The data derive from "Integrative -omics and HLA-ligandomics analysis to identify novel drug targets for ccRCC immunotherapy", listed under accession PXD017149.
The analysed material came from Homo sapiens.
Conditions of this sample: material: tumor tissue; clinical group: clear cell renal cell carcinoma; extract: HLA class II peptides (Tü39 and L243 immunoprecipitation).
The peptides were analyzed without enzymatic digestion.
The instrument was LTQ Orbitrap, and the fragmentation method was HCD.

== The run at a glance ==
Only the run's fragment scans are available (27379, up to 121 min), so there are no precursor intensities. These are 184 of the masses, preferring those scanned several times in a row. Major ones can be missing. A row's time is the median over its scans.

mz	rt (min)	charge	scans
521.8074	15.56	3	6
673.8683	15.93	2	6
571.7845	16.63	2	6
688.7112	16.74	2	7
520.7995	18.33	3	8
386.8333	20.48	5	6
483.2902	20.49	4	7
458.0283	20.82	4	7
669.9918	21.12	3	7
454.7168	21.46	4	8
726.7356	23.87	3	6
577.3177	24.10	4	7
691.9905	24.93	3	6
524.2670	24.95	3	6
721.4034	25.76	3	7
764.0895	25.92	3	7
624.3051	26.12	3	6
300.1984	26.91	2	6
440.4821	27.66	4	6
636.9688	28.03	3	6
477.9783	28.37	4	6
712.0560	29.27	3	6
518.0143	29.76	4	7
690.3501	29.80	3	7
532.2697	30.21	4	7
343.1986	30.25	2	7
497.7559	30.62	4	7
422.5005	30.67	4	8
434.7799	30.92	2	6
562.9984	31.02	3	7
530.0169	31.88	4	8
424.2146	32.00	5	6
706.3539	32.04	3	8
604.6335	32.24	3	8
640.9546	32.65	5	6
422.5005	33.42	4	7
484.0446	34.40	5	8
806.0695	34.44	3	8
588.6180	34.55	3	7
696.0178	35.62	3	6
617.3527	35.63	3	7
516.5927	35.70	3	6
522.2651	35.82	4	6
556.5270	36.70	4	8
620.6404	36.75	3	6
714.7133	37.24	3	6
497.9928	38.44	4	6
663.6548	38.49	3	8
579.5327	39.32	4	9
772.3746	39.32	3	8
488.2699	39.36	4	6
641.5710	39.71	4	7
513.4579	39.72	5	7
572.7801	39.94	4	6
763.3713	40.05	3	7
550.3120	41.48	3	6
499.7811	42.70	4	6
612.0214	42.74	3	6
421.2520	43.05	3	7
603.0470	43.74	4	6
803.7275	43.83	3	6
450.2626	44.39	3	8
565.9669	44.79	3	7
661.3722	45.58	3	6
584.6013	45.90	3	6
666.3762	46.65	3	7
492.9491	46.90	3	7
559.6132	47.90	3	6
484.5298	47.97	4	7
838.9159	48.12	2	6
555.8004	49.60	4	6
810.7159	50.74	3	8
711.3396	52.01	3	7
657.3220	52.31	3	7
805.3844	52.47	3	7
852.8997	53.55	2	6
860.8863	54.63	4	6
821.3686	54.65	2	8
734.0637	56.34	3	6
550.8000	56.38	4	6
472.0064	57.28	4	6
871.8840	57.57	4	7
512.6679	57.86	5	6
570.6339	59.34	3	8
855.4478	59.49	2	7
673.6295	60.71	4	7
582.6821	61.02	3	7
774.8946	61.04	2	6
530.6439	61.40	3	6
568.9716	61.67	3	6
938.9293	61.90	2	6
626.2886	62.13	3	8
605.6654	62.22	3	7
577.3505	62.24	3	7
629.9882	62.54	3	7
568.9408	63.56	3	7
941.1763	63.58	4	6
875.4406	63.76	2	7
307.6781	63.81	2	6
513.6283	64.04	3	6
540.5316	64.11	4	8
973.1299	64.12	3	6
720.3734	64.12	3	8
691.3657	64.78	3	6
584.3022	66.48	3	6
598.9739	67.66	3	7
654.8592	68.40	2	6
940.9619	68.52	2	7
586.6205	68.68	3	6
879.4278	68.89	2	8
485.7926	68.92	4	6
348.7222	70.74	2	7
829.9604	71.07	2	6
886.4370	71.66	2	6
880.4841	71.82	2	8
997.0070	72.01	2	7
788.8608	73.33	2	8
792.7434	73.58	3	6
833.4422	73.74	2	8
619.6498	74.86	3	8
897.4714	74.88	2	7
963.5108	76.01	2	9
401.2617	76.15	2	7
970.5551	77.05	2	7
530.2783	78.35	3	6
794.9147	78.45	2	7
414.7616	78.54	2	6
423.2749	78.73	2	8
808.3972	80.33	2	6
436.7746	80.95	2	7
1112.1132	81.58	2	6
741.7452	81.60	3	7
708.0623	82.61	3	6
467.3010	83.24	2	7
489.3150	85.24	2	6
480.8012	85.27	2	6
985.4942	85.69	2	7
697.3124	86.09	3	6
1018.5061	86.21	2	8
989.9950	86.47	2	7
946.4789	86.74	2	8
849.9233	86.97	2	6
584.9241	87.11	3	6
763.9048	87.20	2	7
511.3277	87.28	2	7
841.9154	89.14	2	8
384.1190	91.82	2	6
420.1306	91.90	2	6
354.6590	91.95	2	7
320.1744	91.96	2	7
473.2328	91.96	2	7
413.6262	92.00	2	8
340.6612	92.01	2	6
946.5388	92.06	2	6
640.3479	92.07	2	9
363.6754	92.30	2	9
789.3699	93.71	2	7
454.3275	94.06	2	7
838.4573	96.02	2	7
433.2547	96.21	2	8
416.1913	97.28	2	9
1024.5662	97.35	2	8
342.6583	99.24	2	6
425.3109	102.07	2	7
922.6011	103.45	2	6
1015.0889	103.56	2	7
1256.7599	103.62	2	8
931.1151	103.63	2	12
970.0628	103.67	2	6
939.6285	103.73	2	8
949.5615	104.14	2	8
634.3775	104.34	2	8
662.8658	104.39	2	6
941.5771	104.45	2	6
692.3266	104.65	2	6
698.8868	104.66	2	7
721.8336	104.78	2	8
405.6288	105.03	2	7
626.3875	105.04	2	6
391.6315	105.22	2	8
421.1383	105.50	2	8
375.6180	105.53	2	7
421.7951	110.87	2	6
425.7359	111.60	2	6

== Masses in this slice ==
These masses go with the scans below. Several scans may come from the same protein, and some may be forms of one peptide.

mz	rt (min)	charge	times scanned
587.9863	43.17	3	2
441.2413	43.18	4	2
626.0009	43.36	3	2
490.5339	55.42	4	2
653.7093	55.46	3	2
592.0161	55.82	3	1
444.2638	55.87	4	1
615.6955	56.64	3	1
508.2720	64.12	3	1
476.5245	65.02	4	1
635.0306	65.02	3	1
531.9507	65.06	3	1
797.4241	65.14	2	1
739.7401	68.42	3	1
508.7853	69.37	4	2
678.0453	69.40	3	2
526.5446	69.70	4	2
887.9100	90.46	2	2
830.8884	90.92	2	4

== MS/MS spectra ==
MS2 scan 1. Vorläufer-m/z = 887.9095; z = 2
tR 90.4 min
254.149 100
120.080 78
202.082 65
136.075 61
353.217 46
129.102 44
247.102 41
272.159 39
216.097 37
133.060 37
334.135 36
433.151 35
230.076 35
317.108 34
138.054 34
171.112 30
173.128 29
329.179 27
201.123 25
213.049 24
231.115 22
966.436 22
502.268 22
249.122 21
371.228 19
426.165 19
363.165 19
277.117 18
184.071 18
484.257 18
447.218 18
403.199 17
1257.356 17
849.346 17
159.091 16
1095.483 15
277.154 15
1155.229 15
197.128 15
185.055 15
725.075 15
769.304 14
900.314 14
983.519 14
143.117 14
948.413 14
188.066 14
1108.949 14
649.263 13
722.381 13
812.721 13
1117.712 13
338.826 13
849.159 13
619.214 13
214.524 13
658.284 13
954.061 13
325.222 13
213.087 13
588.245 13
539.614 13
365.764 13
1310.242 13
Fragment matches: 133.060 -> y(1) +N | 247.102 -> y(2) +N | 334.135 -> y(3) +S | 447.218 -> y(4) +L | 171.112 -> b(2) +VA | 272.159 -> b(3) +T | 371.228 -> b(4) +V | 502.268 -> b(5) +M | 966.436 -> b(8) +WDY | 230.076 -> y(2)-NH3 | 317.108 -> y(3)-NH3 | 254.149 -> b(3)-H2O | 353.217 -> b(4)-H2O | 484.257 -> b(5)-H2O | 1095.483 -> b(9)-H2O | 143.117 -> a(2) | 173.128 -> internal-TV-CO | 184.071 -> internal-SN-H2O | 201.123 -> internal-TV | 202.082 -> internal-SN | 216.097 -> internal-SQ | 231.115 -> internal-VM | 329.179 -> internal-SQL | 363.165 -> internal-FSQ | 403.199 -> internal-ATVM | 426.165 -> internal-DYF | 433.151 -> internal-MWD | 120.080 -> immonium F | 136.075 -> immonium Y | 159.091 -> immonium W
Peptide: VATVMWDYFSQLSNN
Assignment confidence: 0.99
Source protein: Apolipoprotein A-IV (APOA4, P06727)

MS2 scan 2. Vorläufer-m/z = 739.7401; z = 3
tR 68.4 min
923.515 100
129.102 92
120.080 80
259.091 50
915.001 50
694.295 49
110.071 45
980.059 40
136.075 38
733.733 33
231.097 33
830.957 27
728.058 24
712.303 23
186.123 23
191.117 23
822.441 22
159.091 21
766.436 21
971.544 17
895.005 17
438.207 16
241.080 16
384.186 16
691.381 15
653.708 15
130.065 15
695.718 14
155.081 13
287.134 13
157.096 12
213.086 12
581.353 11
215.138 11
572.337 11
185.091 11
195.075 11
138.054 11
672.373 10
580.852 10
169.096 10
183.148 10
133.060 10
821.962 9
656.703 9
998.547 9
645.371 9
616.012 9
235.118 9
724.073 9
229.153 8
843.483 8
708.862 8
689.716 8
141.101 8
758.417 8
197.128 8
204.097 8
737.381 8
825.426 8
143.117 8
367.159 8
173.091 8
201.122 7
Fragment matches: 133.060 -> y(1) +N | 204.097 -> y(2) +A | 438.207 -> y(4) +PH | 580.852 -> y(10) 2+ | 645.371 -> y(11) 2+ +E | 766.436 -> y(13) 2+ +LE | 830.957 -> y(14) 2+ +E | 895.005 -> y(15) 2+ +K | 923.515 -> y(16) 2+ +G | 616.012 -> y(16) 3+ | 980.059 -> y(17) 2+ +I | 653.708 -> y(17) 3+ | 259.091 -> b(2) +EE | 572.337 -> y(10)-NH3 2+ | 822.441 -> y(14)-NH3 2+ | 915.001 -> y(16)-NH3 2+ | 971.544 -> y(17)-NH3 2+ | 241.080 -> b(2)-H2O | 998.547 -> b(17)-H2O 2+ | 231.097 -> a(2) | 733.733 -> parent-H2O 3+ | 186.123 -> internal-GK | 235.118 -> internal-PH | 110.071 -> immonium H | 581.353 -> y(10) 2+ 13C
Peptide: EEIGKELEELRARLLPHAN
Assignment confidence: 0.99
Source protein: Apolipoprotein A-IV (APOA4, P06727)

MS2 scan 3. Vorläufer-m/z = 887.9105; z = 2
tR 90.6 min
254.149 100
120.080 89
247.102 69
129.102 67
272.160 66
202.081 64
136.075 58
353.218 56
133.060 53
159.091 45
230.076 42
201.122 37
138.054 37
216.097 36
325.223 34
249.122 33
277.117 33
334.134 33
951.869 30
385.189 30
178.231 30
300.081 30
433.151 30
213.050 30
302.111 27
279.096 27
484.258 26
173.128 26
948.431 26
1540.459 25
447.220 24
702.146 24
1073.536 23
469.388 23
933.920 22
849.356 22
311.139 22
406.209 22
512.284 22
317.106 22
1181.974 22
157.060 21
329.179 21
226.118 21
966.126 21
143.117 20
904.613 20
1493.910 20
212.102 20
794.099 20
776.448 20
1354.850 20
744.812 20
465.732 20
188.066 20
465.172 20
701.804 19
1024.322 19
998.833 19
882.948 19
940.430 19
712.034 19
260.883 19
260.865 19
Same precursor as scan 1 and at about the same time. The peaks in common include scan 1's b(3), y(1), y(2), y(3) and y(4).
Fragment matches: 133.060 -> y(1) +N | 247.102 -> y(2) +N | 334.134 -> y(3) +S | 447.220 -> y(4) +L | 272.160 -> b(3) +VAT | 230.076 -> y(2)-NH3 | 317.106 -> y(3)-NH3 | 254.149 -> b(3)-H2O | 353.218 -> b(4)-H2O | 484.258 -> b(5)-H2O | 948.431 -> b(8)-H2O | 143.117 -> a(2) | 329.179 -> internal-SQL | 433.151 -> internal-MWD | 465.172 -> internal-WDY | 120.080 -> immonium F | 136.075 -> immonium Y | 159.091 -> immonium W
Peptide: VATVMWDYFSQLSNN
Assignment confidence: 0.90
Source protein: Apolipoprotein A-IV (APOA4, P06727)

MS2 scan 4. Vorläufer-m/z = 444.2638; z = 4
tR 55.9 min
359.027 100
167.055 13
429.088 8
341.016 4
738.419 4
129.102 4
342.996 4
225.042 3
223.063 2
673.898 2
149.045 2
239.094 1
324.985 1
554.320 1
Fragment matches: 673.898 -> y(11) 2+ | 738.419 -> y(12) 2+ +E | 554.320 -> y(14) 3+ +GK
Peptide: IGKELEELRARLLPH
Assignment confidence: 0.60
Source protein: Apolipoprotein A-IV (APOA4, P06727), if the peptide is right

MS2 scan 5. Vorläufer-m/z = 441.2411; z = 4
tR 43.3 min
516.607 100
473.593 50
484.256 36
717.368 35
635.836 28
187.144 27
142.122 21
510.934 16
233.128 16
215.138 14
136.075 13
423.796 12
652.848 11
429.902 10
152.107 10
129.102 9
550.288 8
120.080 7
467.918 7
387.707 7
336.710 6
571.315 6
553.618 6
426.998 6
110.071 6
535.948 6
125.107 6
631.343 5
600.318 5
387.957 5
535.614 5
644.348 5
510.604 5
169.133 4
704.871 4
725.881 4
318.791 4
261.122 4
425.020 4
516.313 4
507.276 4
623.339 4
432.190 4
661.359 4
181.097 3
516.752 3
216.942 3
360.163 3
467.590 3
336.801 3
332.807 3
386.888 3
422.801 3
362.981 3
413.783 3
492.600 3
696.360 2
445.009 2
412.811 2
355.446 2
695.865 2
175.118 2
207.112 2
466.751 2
Fragment matches: 516.313 -> y(4) | 336.710 -> y(5) 2+ +R | 466.751 -> y(7) 2+ +ME | 644.348 -> y(10) 2+ +AQR | 429.902 -> y(10) 3+ | 725.881 -> y(11) 2+ +Y | 484.256 -> y(11) 3+ | 516.607 -> y(12) 3+ +P | 387.707 -> y(12) 4+ | 550.288 -> y(13) 3+ +T | 215.138 -> b(2) +LT | 600.318 -> y(9)-NH3 2+ | 635.836 -> y(10)-NH3 2+ | 717.368 -> y(11)-NH3 2+ | 187.144 -> a(2) | 233.128 -> internal-PY-CO | 261.122 -> internal-PY | 136.075 -> immonium Y | 387.957 -> y(12) 4+ 13C
Peptide: LTPYAQRMERVLRE
Assignment confidence: 0.99
Source protein: Apolipoprotein A-IV (APOA4, P06727)

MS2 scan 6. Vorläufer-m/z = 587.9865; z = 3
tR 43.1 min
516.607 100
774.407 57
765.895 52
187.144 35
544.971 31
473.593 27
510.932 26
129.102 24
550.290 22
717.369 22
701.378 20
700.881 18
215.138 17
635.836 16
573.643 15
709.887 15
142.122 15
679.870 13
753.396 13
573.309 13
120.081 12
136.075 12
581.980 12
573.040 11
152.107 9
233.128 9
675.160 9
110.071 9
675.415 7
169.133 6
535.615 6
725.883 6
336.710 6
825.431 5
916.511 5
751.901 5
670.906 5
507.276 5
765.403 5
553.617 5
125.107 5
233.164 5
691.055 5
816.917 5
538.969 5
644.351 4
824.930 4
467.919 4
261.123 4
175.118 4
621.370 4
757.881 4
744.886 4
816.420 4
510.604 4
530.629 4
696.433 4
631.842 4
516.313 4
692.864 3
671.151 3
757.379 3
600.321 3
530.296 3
The same neutral mass as scan 5, at another charge and at about the same time. The peaks in common include scan 5's b(2), y(4), y(5) 2+, y(10) 2+, y(11) 2+, y(12) 3+ and y(13) 3+.
Fragment matches: 516.313 -> y(4) | 336.710 -> y(5) 2+ +R | 644.351 -> y(10) 2+ | 725.883 -> y(11) 2+ +Y | 774.407 -> y(12) 2+ +P | 516.607 -> y(12) 3+ | 824.930 -> y(13) 2+ +T | 550.290 -> y(13) 3+ | 215.138 -> b(2) +LT | 600.321 -> y(9)-NH3 2+ | 635.836 -> y(10)-NH3 2+ | 717.369 -> y(11)-NH3 2+ | 765.403 -> y(12)-H2O 2+ | 765.895 -> y(12)-NH3 2+ | 816.420 -> y(13)-NH3 2+ | 187.144 -> a(2) | 581.980 -> parent-H2O 3+ | 136.075 -> immonium Y | 816.917 -> y(13)-NH3 2+ 13C | 825.431 -> y(13) 2+ 13C
Peptide: LTPYAQRMERVLRE
Assignment confidence: 0.90
Source protein: Apolipoprotein A-IV (APOA4, P06727)

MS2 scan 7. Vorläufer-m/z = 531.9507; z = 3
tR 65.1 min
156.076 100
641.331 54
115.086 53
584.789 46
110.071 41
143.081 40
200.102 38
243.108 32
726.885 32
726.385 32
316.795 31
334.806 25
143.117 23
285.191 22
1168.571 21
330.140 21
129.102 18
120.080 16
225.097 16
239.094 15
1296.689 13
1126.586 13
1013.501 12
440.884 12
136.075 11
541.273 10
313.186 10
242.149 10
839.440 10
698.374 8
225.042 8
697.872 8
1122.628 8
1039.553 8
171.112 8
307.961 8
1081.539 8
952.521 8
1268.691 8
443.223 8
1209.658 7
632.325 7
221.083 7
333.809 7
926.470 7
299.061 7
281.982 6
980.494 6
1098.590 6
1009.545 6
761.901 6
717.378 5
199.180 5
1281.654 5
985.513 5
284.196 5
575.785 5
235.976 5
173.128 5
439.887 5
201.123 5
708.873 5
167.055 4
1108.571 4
Fragment matches: 156.076 -> y(1) +H | 243.108 -> y(2) +S | 330.140 -> y(3) +S | 443.223 -> y(4) +L | 980.494 -> y(8) | 1081.539 -> y(9) +T | 541.273 -> y(9) 2+ | 1168.571 -> y(10) +S | 584.789 -> y(10) 2+ | 1281.654 -> y(11) +L | 641.331 -> y(11) 2+ | 697.872 -> y(12) 2+ +L | 726.385 -> y(13) 2+ +G | 761.901 -> y(14) 2+ +A | 143.081 -> b(2) +AA | 200.102 -> b(3) +G | 313.186 -> b(4) +L | 225.097 -> y(2)-H2O | 575.785 -> y(10)-H2O 2+ | 632.325 -> y(11)-H2O 2+ | 717.378 -> y(13)-H2O 2+ | 115.086 -> a(2) | 285.191 -> a(4) | 143.117 -> internal-GL-CO | 171.112 -> internal-GL | 173.128 -> internal-LS-CO | 201.123 -> internal-LS | 242.149 -> internal-AGL | 284.196 -> internal-GLL | 110.071 -> immonium H | 120.080 -> immonium F | 136.075 -> immonium Y | 698.374 -> y(12) 2+ 13C | 726.885 -> y(13) 2+ 13C
Peptide: AAGLLSTYRAFLSSH
Assignment confidence: 0.99
Source protein: Collagen alpha-1(XV) chain (COL15A1, P39059)

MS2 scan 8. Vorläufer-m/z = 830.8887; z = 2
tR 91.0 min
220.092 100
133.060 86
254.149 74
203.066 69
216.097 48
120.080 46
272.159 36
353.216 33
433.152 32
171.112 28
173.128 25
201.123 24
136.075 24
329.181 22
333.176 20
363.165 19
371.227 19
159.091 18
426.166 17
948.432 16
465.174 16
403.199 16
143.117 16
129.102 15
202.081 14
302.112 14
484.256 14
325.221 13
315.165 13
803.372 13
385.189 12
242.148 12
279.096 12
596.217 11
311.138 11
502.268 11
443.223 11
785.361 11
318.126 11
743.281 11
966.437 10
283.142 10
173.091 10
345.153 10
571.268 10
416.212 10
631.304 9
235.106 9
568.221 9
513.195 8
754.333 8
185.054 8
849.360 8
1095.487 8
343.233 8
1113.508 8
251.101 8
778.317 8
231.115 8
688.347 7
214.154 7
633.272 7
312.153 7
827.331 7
Relative to scan 1, the neutral mass is about 114.04 Da lighter. Recurring here: scan 1's b(2), b(3), b(4), b(5), b(8) and y(1). Moved by the same mass: that scan's y(3) to 220.092 (y(2) here), y(4) to 333.176 (y(3) here).
Fragment matches: 133.060 -> y(1) +N | 220.092 -> y(2) +S | 333.176 -> y(3) +L | 171.112 -> b(2) +VA | 272.159 -> b(3) +T | 371.227 -> b(4) +V | 502.268 -> b(5) +M | 688.347 -> b(6) +W | 803.372 -> b(7) +D | 966.437 -> b(8) +Y | 1113.508 -> b(9) +F | 202.081 -> y(2)-H2O | 203.066 -> y(2)-NH3 | 315.165 -> y(3)-H2O | 443.223 -> y(4)-H2O | 254.149 -> b(3)-H2O | 353.216 -> b(4)-H2O | 484.256 -> b(5)-H2O | 785.361 -> b(7)-H2O | 948.432 -> b(8)-H2O | 1095.487 -> b(9)-H2O | 143.117 -> a(2) | 343.233 -> a(4) | 173.091 -> internal-AT | 173.128 -> internal-TV-CO | 201.123 -> internal-TV | 214.154 -> internal-QL-CO | 216.097 -> internal-SQ | 231.115 -> internal-VM | 235.106 -> internal-FS | 242.148 -> internal-QL | 251.101 -> internal-DY-CO | 279.096 -> internal-DY | 283.142 -> internal-YF-CO | 302.112 -> internal-WD | 311.138 -> internal-YF | 318.126 -> internal-MW | 329.181 -> internal-SQL | 345.153 -> internal-FSQ-H2O | 363.165 -> internal-FSQ | 403.199 -> internal-ATVM | 416.212 -> internal-SQLS | 426.166 -> internal-DYF | 433.152 -> internal-MWD | 465.174 -> internal-WDY | 513.195 -> internal-DYFS | 596.217 -> internal-MWDY | 120.080 -> immonium F | 136.075 -> immonium Y | 159.091 -> immonium W
Peptide: VATVMWDYFSQLSN
Assignment confidence: 0.99
Source protein: Apolipoprotein A-IV (APOA4, P06727)

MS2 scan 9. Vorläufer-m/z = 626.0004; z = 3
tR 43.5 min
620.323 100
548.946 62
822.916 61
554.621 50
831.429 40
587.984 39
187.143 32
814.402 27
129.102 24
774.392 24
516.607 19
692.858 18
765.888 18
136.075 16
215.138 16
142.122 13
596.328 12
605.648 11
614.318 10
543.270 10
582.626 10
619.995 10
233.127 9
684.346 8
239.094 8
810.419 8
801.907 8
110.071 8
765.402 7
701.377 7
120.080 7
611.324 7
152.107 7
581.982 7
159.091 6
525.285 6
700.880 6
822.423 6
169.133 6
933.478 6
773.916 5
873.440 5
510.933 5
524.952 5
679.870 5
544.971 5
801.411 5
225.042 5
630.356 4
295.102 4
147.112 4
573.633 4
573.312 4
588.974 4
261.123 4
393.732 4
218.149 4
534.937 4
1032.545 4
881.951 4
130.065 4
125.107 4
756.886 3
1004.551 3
Compared with scan 6, the neutral mass is about 114.04 Da heavier. Shared peaks include that scan's b(2). Shifted by that mass, divided by the ion's charge: scan 6's y(4) to 630.356 (y(5) here), y(5) 2+ to 393.732 (y(6) 2+ here), y(10) 2+ to 701.377 (y(11) 2+ here), y(12) 2+ to 831.429 (y(13) 2+ here), y(12) 3+ to 554.621 (y(13) 3+ here).
Fragment matches: 630.356 -> y(5) | 393.732 -> y(6) 2+ +R | 701.377 -> y(11) 2+ | 831.429 -> y(13) 2+ +PY | 554.621 -> y(13) 3+ | 881.951 -> y(14) 2+ +T | 215.138 -> b(2) +LT | 692.858 -> y(11)-NH3 2+ | 774.392 -> y(12)-NH3 2+ | 822.423 -> y(13)-H2O 2+ | 822.916 -> y(13)-NH3 2+ | 873.440 -> y(14)-NH3 2+ | 187.143 -> a(2) | 619.995 -> parent-H2O 3+ | 620.323 -> parent-NH3 3+ | 233.127 -> internal-PY-CO | 261.123 -> internal-PY | 136.075 -> immonium Y
Peptide: LTPYAQRMERVLREN
Assignment confidence: 0.90
Source protein: Apolipoprotein A-IV (APOA4, P06727)

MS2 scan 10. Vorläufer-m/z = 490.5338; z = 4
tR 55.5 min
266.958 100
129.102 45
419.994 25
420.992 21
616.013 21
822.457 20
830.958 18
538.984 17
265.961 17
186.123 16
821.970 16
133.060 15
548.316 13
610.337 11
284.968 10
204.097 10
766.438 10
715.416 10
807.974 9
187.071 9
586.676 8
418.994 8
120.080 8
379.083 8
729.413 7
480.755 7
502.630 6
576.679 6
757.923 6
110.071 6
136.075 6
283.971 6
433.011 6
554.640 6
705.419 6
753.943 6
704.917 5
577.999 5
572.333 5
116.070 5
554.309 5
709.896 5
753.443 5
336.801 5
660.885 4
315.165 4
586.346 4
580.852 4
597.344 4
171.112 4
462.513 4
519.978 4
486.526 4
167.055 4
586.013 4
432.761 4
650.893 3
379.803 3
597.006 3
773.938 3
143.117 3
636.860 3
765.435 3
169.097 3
Against scan 2, this peptide measures about 258.09 Da lighter. Shared peaks include scan 2's y(1), y(2), y(10) 2+, y(13) 2+, y(14) 2+ and y(16) 3+.
Fragment matches: 133.060 -> y(1) +N | 204.097 -> y(2) +A | 580.852 -> y(10) 2+ | 709.896 -> y(12) 2+ +EE | 766.438 -> y(13) 2+ +L | 830.958 -> y(14) 2+ +E | 554.309 -> y(14) 3+ | 597.006 -> y(15) 3+ +K | 616.013 -> y(16) 3+ +G | 171.112 -> b(2) +IG | 704.917 -> b(12) 2+ | 586.013 -> b(15) 3+ +LPH | 187.071 -> y(2)-NH3 | 636.860 -> y(11)-NH3 2+ | 757.923 -> y(13)-NH3 2+ | 143.117 -> a(2) | 315.165 -> internal-GKE | 110.071 -> immonium H | 554.640 -> y(14) 3+ 13C | 586.346 -> b(15) 3+ 13C | 586.676 -> b(15) 3+ 13C2 | 597.344 -> y(15) 3+ 13C | 705.419 -> b(12) 2+ 13C
Peptide: IGKELEELRARLLPHAN
Assignment confidence: 0.98
Source protein: Apolipoprotein A-IV (APOA4, P06727)

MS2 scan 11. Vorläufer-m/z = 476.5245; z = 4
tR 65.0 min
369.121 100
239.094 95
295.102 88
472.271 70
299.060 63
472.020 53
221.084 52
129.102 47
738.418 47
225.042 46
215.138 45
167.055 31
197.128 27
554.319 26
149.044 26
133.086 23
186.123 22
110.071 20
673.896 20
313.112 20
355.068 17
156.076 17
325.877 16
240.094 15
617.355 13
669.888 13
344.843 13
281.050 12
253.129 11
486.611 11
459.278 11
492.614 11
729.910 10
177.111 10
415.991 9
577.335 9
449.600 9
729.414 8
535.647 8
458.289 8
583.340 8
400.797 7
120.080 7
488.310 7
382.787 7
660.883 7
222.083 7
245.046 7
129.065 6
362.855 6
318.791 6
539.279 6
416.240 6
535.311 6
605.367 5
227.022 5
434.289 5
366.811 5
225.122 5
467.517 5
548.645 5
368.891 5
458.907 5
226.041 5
Fragment matches: 156.076 -> y(1) +H | 253.129 -> y(2) +P | 488.310 -> y(8) 2+ | 325.877 -> y(8) 3+ | 368.891 -> y(9) 3+ +E | 617.355 -> y(10) 2+ +E | 673.896 -> y(11) 2+ +L | 449.600 -> y(11) 3+ | 738.418 -> y(12) 2+ +E | 492.614 -> y(12) 3+ | 535.311 -> y(13) 3+ +K | 554.319 -> y(14) 3+ +G | 415.991 -> y(14) 4+ | 583.340 -> b(15) 3+ | 729.414 -> y(12)-H2O 2+ | 729.910 -> y(12)-NH3 2+ | 225.122 -> b(2)-H2O | 539.279 -> b(5)-H2O | 215.138 -> a(2) | 472.020 -> parent-H2O 4+ | 472.271 -> parent-NH3 4+ | 110.071 -> immonium H | 416.240 -> y(14) 4+ 13C | 535.647 -> y(13) 3+ 13C
Peptide: EIGKELEELRARLLPH
Assignment confidence: 0.99
Source protein: Apolipoprotein A-IV (APOA4, P06727)

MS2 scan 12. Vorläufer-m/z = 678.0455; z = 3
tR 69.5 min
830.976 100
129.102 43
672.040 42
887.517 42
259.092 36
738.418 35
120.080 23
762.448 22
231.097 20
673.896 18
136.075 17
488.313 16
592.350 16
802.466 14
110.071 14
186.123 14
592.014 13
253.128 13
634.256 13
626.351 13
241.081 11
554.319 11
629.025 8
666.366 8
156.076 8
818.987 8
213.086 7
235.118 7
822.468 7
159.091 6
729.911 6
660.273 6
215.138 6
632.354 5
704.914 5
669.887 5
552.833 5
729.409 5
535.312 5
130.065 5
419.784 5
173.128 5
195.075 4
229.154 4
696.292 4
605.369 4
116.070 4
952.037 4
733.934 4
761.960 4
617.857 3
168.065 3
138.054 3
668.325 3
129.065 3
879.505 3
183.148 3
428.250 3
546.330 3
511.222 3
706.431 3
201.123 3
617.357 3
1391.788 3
Compared with scan 11, this peptide measures about 129.05 Da heavier. Recurring here: scan 11's y(1), y(2), y(8) 2+, y(10) 2+, y(11) 2+, y(12) 2+ and y(14) 3+.
Fragment matches: 156.076 -> y(1) +H | 253.128 -> y(2) +P | 706.431 -> y(6) | 488.313 -> y(8) 2+ +LR | 552.833 -> y(9) 2+ +E | 617.357 -> y(10) 2+ +E | 673.896 -> y(11) 2+ +L | 738.418 -> y(12) 2+ +E | 802.466 -> y(13) 2+ +K | 830.976 -> y(14) 2+ +G | 554.319 -> y(14) 3+ | 887.517 -> y(15) 2+ +I | 592.014 -> y(15) 3+ | 952.037 -> y(16) 2+ +E | 259.092 -> b(2) +EE | 235.118 -> y(2)-H2O | 729.409 -> y(12)-H2O 2+ | 729.911 -> y(12)-NH3 2+ | 822.468 -> y(14)-NH3 2+ | 241.081 -> b(2)-H2O | 668.325 -> b(6)-H2O | 231.097 -> a(2) | 672.040 -> parent-H2O 3+ | 186.123 -> internal-GK | 428.250 -> internal-EIGK | 110.071 -> immonium H | 592.350 -> y(15) 3+ 13C | 617.857 -> y(10) 2+ 13C
Peptide: EEIGKELEELRARLLPH
Assignment confidence: 0.99
Source protein: Apolipoprotein A-IV (APOA4, P06727)

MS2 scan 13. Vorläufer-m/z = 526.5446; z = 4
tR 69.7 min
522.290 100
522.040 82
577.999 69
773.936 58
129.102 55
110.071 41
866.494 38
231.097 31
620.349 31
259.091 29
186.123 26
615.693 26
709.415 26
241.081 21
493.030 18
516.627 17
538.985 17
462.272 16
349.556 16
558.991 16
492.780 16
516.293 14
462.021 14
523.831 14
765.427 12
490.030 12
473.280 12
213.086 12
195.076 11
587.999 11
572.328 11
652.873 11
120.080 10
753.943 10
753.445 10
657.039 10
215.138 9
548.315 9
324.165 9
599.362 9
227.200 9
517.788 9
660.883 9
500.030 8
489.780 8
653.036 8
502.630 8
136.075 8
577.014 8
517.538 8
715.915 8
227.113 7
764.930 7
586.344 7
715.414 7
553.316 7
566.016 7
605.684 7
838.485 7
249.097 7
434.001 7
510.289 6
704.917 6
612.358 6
Against scan 12, the neutral mass is about 71.03 Da heavier. Recurring here: that scan's b(2). Shifted by that mass, divided by the ion's charge: that scan's y(1) to 227.113 (y(2) here), y(2) to 324.165 (y(3) here), y(8) 2+ to 523.831 (y(9) 2+ here), y(10) 2+ to 652.873 (y(11) 2+ here), y(11) 2+ to 709.415 (y(12) 2+ here).
Fragment matches: 227.113 -> y(2) +HA | 324.165 -> y(3) +P | 523.831 -> y(9) 2+ | 349.556 -> y(9) 3+ | 652.873 -> y(11) 2+ +EE | 709.415 -> y(12) 2+ +L | 473.280 -> y(12) 3+ | 773.936 -> y(13) 2+ +E | 516.293 -> y(13) 3+ | 558.991 -> y(14) 3+ +K | 866.494 -> y(15) 2+ +G | 577.999 -> y(15) 3+ | 615.693 -> y(16) 3+ +I | 462.021 -> y(16) 4+ | 259.091 -> b(2) +EE | 764.930 -> y(13)-H2O 2+ | 765.427 -> y(13)-NH3 2+ | 241.081 -> b(2)-H2O | 231.097 -> a(2) | 522.040 -> parent-H2O 4+ | 522.290 -> parent-NH3 4+ | 186.123 -> internal-GK | 110.071 -> immonium H | 462.272 -> y(16) 4+ 13C | 516.627 -> y(13) 3+ 13C
Peptide: EEIGKELEELRARLLPHA
Assignment confidence: 0.99
Source protein: Apolipoprotein A-IV (APOA4, P06727)

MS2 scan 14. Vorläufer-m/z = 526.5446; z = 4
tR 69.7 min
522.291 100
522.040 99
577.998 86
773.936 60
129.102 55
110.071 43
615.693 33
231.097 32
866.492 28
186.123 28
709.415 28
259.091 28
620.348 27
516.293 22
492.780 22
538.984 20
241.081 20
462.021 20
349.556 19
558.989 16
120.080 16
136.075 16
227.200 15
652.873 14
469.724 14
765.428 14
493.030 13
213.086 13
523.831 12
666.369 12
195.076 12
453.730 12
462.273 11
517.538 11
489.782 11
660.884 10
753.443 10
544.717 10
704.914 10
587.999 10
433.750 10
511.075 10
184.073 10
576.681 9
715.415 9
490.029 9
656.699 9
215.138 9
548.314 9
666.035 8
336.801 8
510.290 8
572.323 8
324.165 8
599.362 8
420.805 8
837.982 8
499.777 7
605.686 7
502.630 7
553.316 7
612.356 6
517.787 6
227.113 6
The same precursor as scan 13 and at about the same time. The peaks in common include scan 13's y(12) 2+, y(13) 2+, y(13) 3+, y(14) 3+, y(15) 2+, y(15) 3+, y(16) 3+ and y(16) 4+.
Fragment matches: 227.113 -> y(2) +HA | 324.165 -> y(3) +P | 523.831 -> y(9) 2+ | 349.556 -> y(9) 3+ | 652.873 -> y(11) 2+ +EE | 709.415 -> y(12) 2+ +L | 773.936 -> y(13) 2+ +E | 516.293 -> y(13) 3+ | 837.982 -> y(14) 2+ +K | 558.989 -> y(14) 3+ | 866.492 -> y(15) 2+ +G | 577.998 -> y(15) 3+ | 433.750 -> y(15) 4+ | 615.693 -> y(16) 3+ +I | 462.021 -> y(16) 4+ | 259.091 -> b(2) +EE | 765.428 -> y(13)-NH3 2+ | 241.081 -> b(2)-H2O | 231.097 -> a(2) | 522.040 -> parent-H2O 4+ | 522.291 -> parent-NH3 4+ | 186.123 -> internal-GK | 110.071 -> immonium H | 462.273 -> y(16) 4+ 13C
Peptide: EEIGKELEELRARLLPHA
Assignment confidence: 0.99
Source protein: Apolipoprotein A-IV (APOA4, P06727)

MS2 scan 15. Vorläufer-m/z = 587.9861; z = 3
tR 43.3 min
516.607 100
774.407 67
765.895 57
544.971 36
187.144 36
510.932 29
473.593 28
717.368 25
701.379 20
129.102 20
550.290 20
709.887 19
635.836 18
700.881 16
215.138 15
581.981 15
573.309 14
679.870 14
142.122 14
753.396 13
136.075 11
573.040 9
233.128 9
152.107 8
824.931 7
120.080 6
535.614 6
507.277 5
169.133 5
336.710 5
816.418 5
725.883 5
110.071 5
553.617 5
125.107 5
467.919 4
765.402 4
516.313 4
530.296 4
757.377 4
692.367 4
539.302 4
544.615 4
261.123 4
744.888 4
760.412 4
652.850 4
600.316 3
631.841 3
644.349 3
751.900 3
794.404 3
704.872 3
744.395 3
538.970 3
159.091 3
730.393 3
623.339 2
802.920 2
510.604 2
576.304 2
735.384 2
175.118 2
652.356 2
The same neutral mass as scan 5, in a different charge state and at about the same time. The peaks in common include that scan's b(2), y(4), y(5) 2+, y(10) 2+, y(11) 2+, y(12) 3+ and y(13) 3+.
Fragment matches: 516.313 -> y(4) | 336.710 -> y(5) 2+ +R | 644.349 -> y(10) 2+ | 725.883 -> y(11) 2+ +Y | 774.407 -> y(12) 2+ +P | 516.607 -> y(12) 3+ | 824.931 -> y(13) 2+ +T | 550.290 -> y(13) 3+ | 215.138 -> b(2) +LT | 600.316 -> y(9)-NH3 2+ | 635.836 -> y(10)-NH3 2+ | 717.368 -> y(11)-NH3 2+ | 765.402 -> y(12)-H2O 2+ | 765.895 -> y(12)-NH3 2+ | 816.418 -> y(13)-NH3 2+ | 187.144 -> a(2) | 581.981 -> parent-H2O 3+ | 136.075 -> immonium Y
Peptide: LTPYAQRMERVLRE
Assignment confidence: 0.90
Source protein: Apolipoprotein A-IV (APOA4, P06727)

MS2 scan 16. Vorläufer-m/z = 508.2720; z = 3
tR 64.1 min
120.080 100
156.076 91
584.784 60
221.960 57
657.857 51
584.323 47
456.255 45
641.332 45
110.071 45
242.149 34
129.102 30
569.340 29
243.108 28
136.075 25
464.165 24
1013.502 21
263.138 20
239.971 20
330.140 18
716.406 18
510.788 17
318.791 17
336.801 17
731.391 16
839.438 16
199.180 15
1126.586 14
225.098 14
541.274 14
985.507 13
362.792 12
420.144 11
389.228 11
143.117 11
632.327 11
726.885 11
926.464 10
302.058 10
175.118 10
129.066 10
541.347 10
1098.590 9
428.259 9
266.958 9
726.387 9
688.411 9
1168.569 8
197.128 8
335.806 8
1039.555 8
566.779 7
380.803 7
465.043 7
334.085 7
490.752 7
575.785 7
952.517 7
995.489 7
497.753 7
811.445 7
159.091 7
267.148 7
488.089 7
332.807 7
Relative to scan 7, the neutral mass is about 71.04 Da lighter. Recurring here: scan 7's y(1), y(2), y(3), y(9) 2+, y(10), y(10) 2+, y(11) 2+ and y(13) 2+. Moved by the same mass: scan 7's b(3) to 129.066 (b(2) here), b(4) to 242.149 (b(3) here).
Fragment matches: 156.076 -> y(1) +H | 243.108 -> y(2) +S | 330.140 -> y(3) +S | 490.752 -> y(8) 2+ | 541.274 -> y(9) 2+ +T | 1168.569 -> y(10) +S | 584.784 -> y(10) 2+ | 641.332 -> y(11) 2+ +L | 726.387 -> y(13) 2+ +GL | 129.066 -> b(2) +AG | 242.149 -> b(3) +L | 225.098 -> y(2)-H2O | 575.785 -> y(10)-H2O 2+ | 632.327 -> y(11)-H2O 2+ | 110.071 -> immonium H | 120.080 -> immonium F | 136.075 -> immonium Y | 726.885 -> y(13) 2+ 13C
Peptide: AGLLSTYRAFLSSH
Assignment confidence: 0.99
Source protein: Collagen alpha-1(XV) chain (COL15A1, P39059)

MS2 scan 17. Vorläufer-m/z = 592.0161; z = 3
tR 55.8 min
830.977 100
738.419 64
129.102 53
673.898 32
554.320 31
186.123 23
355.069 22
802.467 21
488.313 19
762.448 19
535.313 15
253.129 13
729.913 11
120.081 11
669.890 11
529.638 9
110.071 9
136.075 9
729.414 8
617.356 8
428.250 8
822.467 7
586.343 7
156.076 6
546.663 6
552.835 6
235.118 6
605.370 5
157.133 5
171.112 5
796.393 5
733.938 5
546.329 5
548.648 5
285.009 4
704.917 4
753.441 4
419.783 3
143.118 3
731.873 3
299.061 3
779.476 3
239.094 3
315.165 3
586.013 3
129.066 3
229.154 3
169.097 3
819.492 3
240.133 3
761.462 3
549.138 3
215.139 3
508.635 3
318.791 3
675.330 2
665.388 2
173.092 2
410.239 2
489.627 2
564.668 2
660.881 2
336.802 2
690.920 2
Against scan 11, the neutral mass is about 129.04 Da lighter. Shared peaks include that scan's y(1), y(2), y(8) 2+, y(10) 2+, y(11) 2+, y(12) 2+, y(13) 3+ and y(14) 3+.
Fragment matches: 156.076 -> y(1) +H | 253.129 -> y(2) +P | 488.313 -> y(8) 2+ | 552.835 -> y(9) 2+ +E | 617.356 -> y(10) 2+ +E | 673.898 -> y(11) 2+ +L | 738.419 -> y(12) 2+ +E | 802.467 -> y(13) 2+ +K | 535.313 -> y(13) 3+ | 830.977 -> y(14) 2+ +G | 554.320 -> y(14) 3+ | 171.112 -> b(2) +IG | 428.250 -> b(4) +KE | 704.917 -> b(12) 2+ | 761.462 -> b(13) 2+ +L | 235.118 -> y(2)-H2O | 665.388 -> y(11)-NH3 2+ | 729.414 -> y(12)-H2O 2+ | 822.467 -> y(14)-NH3 2+ | 410.239 -> b(4)-H2O | 143.118 -> a(2) | 586.013 -> parent-H2O 3+ | 586.343 -> parent-NH3 3+ | 186.123 -> internal-GK | 315.165 -> internal-GKE | 110.071 -> immonium H | 729.913 -> y(12)-H2O 2+ 13C
Peptide: IGKELEELRARLLPH
Assignment confidence: 0.99
Source protein: Apolipoprotein A-IV (APOA4, P06727)

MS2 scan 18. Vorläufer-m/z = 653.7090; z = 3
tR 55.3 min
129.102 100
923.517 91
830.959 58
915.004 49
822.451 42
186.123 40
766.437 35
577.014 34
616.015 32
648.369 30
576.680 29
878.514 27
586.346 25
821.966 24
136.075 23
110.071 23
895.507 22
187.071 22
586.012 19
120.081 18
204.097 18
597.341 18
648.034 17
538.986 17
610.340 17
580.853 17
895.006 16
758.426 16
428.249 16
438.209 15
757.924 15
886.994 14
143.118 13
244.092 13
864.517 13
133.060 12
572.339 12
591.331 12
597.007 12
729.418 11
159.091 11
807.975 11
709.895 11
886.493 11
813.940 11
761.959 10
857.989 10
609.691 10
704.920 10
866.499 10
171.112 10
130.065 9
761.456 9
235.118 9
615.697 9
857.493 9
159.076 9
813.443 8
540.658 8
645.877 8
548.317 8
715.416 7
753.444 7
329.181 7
The same neutral mass as scan 10, in a different charge state and at about the same time. Shared peaks include scan 10's y(1), y(2), y(10) 2+, y(12) 2+, y(13) 2+, y(14) 2+, y(15) 3+ and y(16) 3+.
Fragment matches: 133.060 -> y(1) +N | 204.097 -> y(2) +A | 438.209 -> y(4) +PH | 580.853 -> y(10) 2+ | 709.895 -> y(12) 2+ +EE | 766.437 -> y(13) 2+ +L | 830.959 -> y(14) 2+ +E | 895.006 -> y(15) 2+ +K | 597.007 -> y(15) 3+ | 923.517 -> y(16) 2+ +G | 616.015 -> y(16) 3+ | 171.112 -> b(2) +IG | 428.249 -> b(4) +KE | 648.369 -> b(11) 2+ | 704.920 -> b(12) 2+ +L | 761.456 -> b(13) 2+ +L | 878.514 -> b(15) 2+ +PH | 187.071 -> y(2)-NH3 | 572.339 -> y(10)-NH3 2+ | 757.924 -> y(13)-NH3 2+ | 822.451 -> y(14)-NH3 2+ | 886.493 -> y(15)-NH3 2+ | 915.004 -> y(16)-NH3 2+ | 143.118 -> a(2) | 648.034 -> parent-NH3 3+ | 186.123 -> internal-GK | 235.118 -> internal-PH | 110.071 -> immonium H | 597.341 -> y(15) 3+ 13C | 758.426 -> y(13)-NH3 2+ 13C | 761.959 -> b(13) 2+ 13C | 886.994 -> y(15)-NH3 2+ 13C | 895.507 -> y(15) 2+ 13C
Peptide: IGKELEELRARLLPHAN
Assignment confidence: 0.99
Source protein: Apolipoprotein A-IV (APOA4, P06727)

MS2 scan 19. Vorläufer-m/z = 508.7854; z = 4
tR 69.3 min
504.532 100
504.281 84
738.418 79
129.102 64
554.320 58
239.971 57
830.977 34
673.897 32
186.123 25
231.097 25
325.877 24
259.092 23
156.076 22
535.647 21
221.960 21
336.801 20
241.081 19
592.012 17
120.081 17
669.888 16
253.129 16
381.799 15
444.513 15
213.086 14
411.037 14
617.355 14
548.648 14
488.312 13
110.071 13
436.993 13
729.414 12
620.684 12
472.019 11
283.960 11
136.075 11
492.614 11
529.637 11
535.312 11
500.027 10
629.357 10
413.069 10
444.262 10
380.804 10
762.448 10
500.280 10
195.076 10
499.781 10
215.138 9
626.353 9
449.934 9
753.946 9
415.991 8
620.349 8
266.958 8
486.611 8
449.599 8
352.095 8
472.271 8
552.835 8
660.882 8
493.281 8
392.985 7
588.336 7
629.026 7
The same neutral mass as scan 12, at another charge and at about the same time. Shared peaks include scan 12's y(8) 2+, y(9) 2+, y(10) 2+, y(11) 2+, y(12) 2+, y(14) 2+, y(14) 3+ and y(15) 3+.
Fragment matches: 156.076 -> y(1) +H | 253.129 -> y(2) +P | 488.312 -> y(8) 2+ | 325.877 -> y(8) 3+ | 552.835 -> y(9) 2+ +E | 617.355 -> y(10) 2+ +E | 673.897 -> y(11) 2+ +L | 449.599 -> y(11) 3+ | 738.418 -> y(12) 2+ +E | 492.614 -> y(12) 3+ | 535.312 -> y(13) 3+ +K | 830.977 -> y(14) 2+ +G | 554.320 -> y(14) 3+ | 415.991 -> y(14) 4+ | 592.012 -> y(15) 3+ +I | 444.262 -> y(15) 4+ | 259.092 -> b(2) +EE | 626.353 -> b(16) 3+ | 729.414 -> y(12)-H2O 2+ | 241.081 -> b(2)-H2O | 231.097 -> a(2) | 504.281 -> parent-H2O 4+ | 504.532 -> parent-NH3 4+ | 186.123 -> internal-GK | 110.071 -> immonium H | 444.513 -> y(15) 4+ 13C | 449.934 -> y(11) 3+ 13C
Peptide: EEIGKELEELRARLLPH
Assignment confidence: 0.99
Source protein: Apolipoprotein A-IV (APOA4, P06727)

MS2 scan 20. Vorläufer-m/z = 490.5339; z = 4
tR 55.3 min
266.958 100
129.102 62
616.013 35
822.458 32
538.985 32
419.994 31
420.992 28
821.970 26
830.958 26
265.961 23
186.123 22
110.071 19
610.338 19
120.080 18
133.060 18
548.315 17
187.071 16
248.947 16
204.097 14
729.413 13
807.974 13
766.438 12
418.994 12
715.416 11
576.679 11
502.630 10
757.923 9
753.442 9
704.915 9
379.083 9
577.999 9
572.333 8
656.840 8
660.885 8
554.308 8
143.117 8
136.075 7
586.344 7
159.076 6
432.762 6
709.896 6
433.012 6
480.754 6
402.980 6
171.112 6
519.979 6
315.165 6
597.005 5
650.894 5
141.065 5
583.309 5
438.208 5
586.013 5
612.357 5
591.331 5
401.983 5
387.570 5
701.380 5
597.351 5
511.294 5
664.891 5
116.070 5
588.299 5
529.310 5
Same precursor as scan 10 and at about the same time. Recurring here: scan 10's y(1), y(2), y(12) 2+, y(13) 2+, y(14) 2+, y(14) 3+, y(15) 3+ and y(16) 3+.
Fragment matches: 133.060 -> y(1) +N | 204.097 -> y(2) +A | 438.208 -> y(4) +PH | 387.570 -> y(10) 3+ | 709.896 -> y(12) 2+ +EE | 766.438 -> y(13) 2+ +L | 511.294 -> y(13) 3+ | 830.958 -> y(14) 2+ +E | 554.308 -> y(14) 3+ | 597.005 -> y(15) 3+ +K | 616.013 -> y(16) 3+ +G | 171.112 -> b(2) +IG | 704.915 -> b(12) 2+ | 586.013 -> b(15) 3+ +LPH | 187.071 -> y(2)-NH3 | 701.380 -> y(12)-NH3 2+ | 757.923 -> y(13)-NH3 2+ | 143.117 -> a(2) | 315.165 -> internal-GKE | 110.071 -> immonium H | 586.344 -> b(15) 3+ 13C
Peptide: IGKELEELRARLLPHAN
Assignment confidence: 0.99
Source protein: Apolipoprotein A-IV (APOA4, P06727)

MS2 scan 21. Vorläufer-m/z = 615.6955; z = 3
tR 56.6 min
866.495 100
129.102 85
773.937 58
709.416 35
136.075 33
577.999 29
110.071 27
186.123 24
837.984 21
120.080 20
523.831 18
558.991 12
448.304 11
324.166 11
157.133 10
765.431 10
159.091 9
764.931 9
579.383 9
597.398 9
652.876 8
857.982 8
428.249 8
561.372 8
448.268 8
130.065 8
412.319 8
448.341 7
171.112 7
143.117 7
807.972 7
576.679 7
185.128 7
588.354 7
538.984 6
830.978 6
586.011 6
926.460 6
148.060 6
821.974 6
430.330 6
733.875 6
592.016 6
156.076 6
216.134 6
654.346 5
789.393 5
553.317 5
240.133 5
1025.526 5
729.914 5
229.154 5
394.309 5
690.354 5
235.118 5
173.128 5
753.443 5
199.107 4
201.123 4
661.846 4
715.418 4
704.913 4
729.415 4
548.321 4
Relative to scan 17, the neutral mass is about 71.04 Da heavier. Shared peaks include that scan's b(2), b(4) and b(12) 2+. Shifted by that mass, divided by the ion's charge: that scan's y(2) to 324.166 (y(3) here), y(8) 2+ to 523.831 (y(9) 2+ here), y(9) 2+ to 588.354 (y(10) 2+ here), y(10) 2+ to 652.876 (y(11) 2+ here), y(11) 2+ to 709.416 (y(12) 2+ here).
Fragment matches: 324.166 -> y(3) +PHA | 523.831 -> y(9) 2+ | 588.354 -> y(10) 2+ +E | 652.876 -> y(11) 2+ +E | 709.416 -> y(12) 2+ +L | 773.937 -> y(13) 2+ +E | 837.984 -> y(14) 2+ +K | 558.991 -> y(14) 3+ | 866.495 -> y(15) 2+ +G | 577.999 -> y(15) 3+ | 171.112 -> b(2) +IG | 428.249 -> b(4) +KE | 704.913 -> b(12) 2+ | 764.931 -> y(13)-H2O 2+ | 857.982 -> y(15)-NH3 2+ | 143.117 -> a(2) | 186.123 -> internal-GK | 235.118 -> internal-PH | 110.071 -> immonium H | 765.431 -> y(13)-H2O 2+ 13C
Peptide: IGKELEELRARLLPHA
Assignment confidence: 0.99
Source protein: Apolipoprotein A-IV (APOA4, P06727)

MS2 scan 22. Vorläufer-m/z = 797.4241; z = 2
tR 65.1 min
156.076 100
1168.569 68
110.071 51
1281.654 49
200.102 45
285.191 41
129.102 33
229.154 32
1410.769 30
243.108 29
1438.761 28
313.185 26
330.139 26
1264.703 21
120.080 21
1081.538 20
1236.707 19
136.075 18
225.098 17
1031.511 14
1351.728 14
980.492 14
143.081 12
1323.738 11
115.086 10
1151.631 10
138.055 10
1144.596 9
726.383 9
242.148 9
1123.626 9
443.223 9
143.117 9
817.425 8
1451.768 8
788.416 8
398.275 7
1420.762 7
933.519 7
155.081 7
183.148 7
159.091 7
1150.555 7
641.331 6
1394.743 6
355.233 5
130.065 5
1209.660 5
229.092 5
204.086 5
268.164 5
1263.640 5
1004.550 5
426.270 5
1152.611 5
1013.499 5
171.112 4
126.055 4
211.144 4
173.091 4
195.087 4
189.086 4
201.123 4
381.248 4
The same neutral mass as scan 7, at another charge and at about the same time. The peaks in common include scan 7's y(3), y(4), y(8), y(9), y(10), y(11), y(11) 2+ and y(13) 2+.
Fragment matches: 156.076 -> y(1) +H | 243.108 -> y(2) +S | 330.139 -> y(3) +S | 443.223 -> y(4) +L | 817.425 -> y(7) +RAF | 980.492 -> y(8) +Y | 1081.538 -> y(9) +T | 1168.569 -> y(10) +S | 1281.654 -> y(11) +L | 641.331 -> y(11) 2+ | 1394.743 -> y(12) +L | 1451.768 -> y(13) +G | 726.383 -> y(13) 2+ | 143.081 -> b(2) +AA | 200.102 -> b(3) +G | 313.185 -> b(4) +L | 426.270 -> b(5) +L | 933.519 -> b(9) | 1004.550 -> b(10) +A | 1264.703 -> b(12) +FL | 1351.728 -> b(13) +S | 1438.761 -> b(14) +S | 225.098 -> y(2)-H2O | 1150.555 -> y(10)-H2O | 1263.640 -> y(11)-H2O | 1420.762 -> b(14)-H2O | 115.086 -> a(2) | 285.191 -> a(4) | 398.275 -> a(5) | 1236.707 -> a(12) | 1323.738 -> a(13) | 1410.769 -> a(14) | 788.416 -> parent-H2O 2+ | 143.117 -> internal-GL-CO | 171.112 -> internal-GL | 189.086 -> internal-ST | 201.123 -> internal-LS | 242.148 -> internal-AGL | 355.233 -> internal-AGLL | 110.071 -> immonium H | 120.080 -> immonium F | 136.075 -> immonium Y
Peptide: AAGLLSTYRAFLSSH
Assignment confidence: 0.99
Source protein: Collagen alpha-1(XV) chain (COL15A1, P39059)

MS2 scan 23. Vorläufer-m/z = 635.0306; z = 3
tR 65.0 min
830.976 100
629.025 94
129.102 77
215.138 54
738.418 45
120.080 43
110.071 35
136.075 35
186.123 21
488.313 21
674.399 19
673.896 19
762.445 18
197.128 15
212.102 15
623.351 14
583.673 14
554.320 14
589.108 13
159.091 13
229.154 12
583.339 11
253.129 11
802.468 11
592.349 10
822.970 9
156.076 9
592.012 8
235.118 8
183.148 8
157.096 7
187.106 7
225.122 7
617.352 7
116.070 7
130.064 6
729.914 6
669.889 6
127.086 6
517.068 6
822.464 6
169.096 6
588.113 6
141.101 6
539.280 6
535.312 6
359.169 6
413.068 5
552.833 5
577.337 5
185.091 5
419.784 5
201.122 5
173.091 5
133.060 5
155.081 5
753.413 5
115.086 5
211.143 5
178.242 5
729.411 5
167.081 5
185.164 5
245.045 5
The same neutral mass as scan 11, in a different charge state and at about the same time. The peaks in common include scan 11's y(1), y(2), y(8) 2+, y(10) 2+, y(11) 2+, y(12) 2+, y(13) 3+ and y(14) 3+.
Fragment matches: 156.076 -> y(1) +H | 253.129 -> y(2) +P | 488.313 -> y(8) 2+ | 552.833 -> y(9) 2+ +E | 617.352 -> y(10) 2+ +E | 673.896 -> y(11) 2+ +L | 738.418 -> y(12) 2+ +E | 802.468 -> y(13) 2+ +K | 535.312 -> y(13) 3+ | 830.976 -> y(14) 2+ +G | 554.320 -> y(14) 3+ | 592.012 -> y(15) 3+ +I | 235.118 -> y(2)-H2O | 729.411 -> y(12)-H2O 2+ | 822.464 -> y(14)-NH3 2+ | 225.122 -> b(2)-H2O | 539.280 -> b(5)-H2O | 215.138 -> a(2) | 629.025 -> parent-H2O 3+ | 183.148 -> internal-LP-CO | 186.123 -> internal-GK | 211.143 -> internal-LP | 110.071 -> immonium H | 592.349 -> y(15) 3+ 13C | 674.399 -> y(11) 2+ 13C | 729.914 -> y(12)-H2O 2+ 13C | 822.970 -> y(14)-NH3 2+ 13C
Peptide: EIGKELEELRARLLPH
Assignment confidence: 0.99
Source protein: Apolipoprotein A-IV (APOA4, P06727)

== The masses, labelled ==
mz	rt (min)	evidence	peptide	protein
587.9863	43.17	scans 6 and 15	LTPYAQRMERVLRE	APOA4
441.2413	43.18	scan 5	LTPYAQRMERVLRE	APOA4
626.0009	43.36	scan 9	LTPYAQRMERVLREN	APOA4
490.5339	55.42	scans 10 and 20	IGKELEELRARLLPHAN	APOA4
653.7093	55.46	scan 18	IGKELEELRARLLPHAN	APOA4
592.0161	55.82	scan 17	IGKELEELRARLLPH	APOA4
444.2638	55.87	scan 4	IGKELEELRARLLPH (uncertain)	APOA4, if the peptide is right
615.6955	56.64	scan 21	IGKELEELRARLLPHA	APOA4
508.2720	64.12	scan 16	AGLLSTYRAFLSSH	COL15A1
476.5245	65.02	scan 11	EIGKELEELRARLLPH	APOA4
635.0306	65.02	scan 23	EIGKELEELRARLLPH	APOA4
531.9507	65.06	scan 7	AAGLLSTYRAFLSSH	COL15A1
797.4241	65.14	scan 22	AAGLLSTYRAFLSSH	COL15A1
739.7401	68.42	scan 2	EEIGKELEELRARLLPHAN	APOA4
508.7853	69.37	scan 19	EEIGKELEELRARLLPH	APOA4
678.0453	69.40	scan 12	EEIGKELEELRARLLPH	APOA4
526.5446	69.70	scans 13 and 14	EEIGKELEELRARLLPHA	APOA4
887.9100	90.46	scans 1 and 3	VATVMWDYFSQLSNN	APOA4
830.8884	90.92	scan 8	VATVMWDYFSQLSN	APOA4

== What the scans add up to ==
- Scans 1, 2, 3, 5, 6, 8, 9, 10, 11, 12, 13, 14, 15, 17, 18, 19, 20, 21 and 23: 11 peptides of Apolipoprotein A-IV (APOA4, P06727). These scans cover residues 27-41, 100-118 and 157-171 of its 396 residues. Scan 4 may belong here too.
- Scans 7, 16 and 22: 2 peptides of Collagen alpha-1(XV) chain (COL15A1, P39059). These scans cover residues 1243-1257 of its 1388 residues.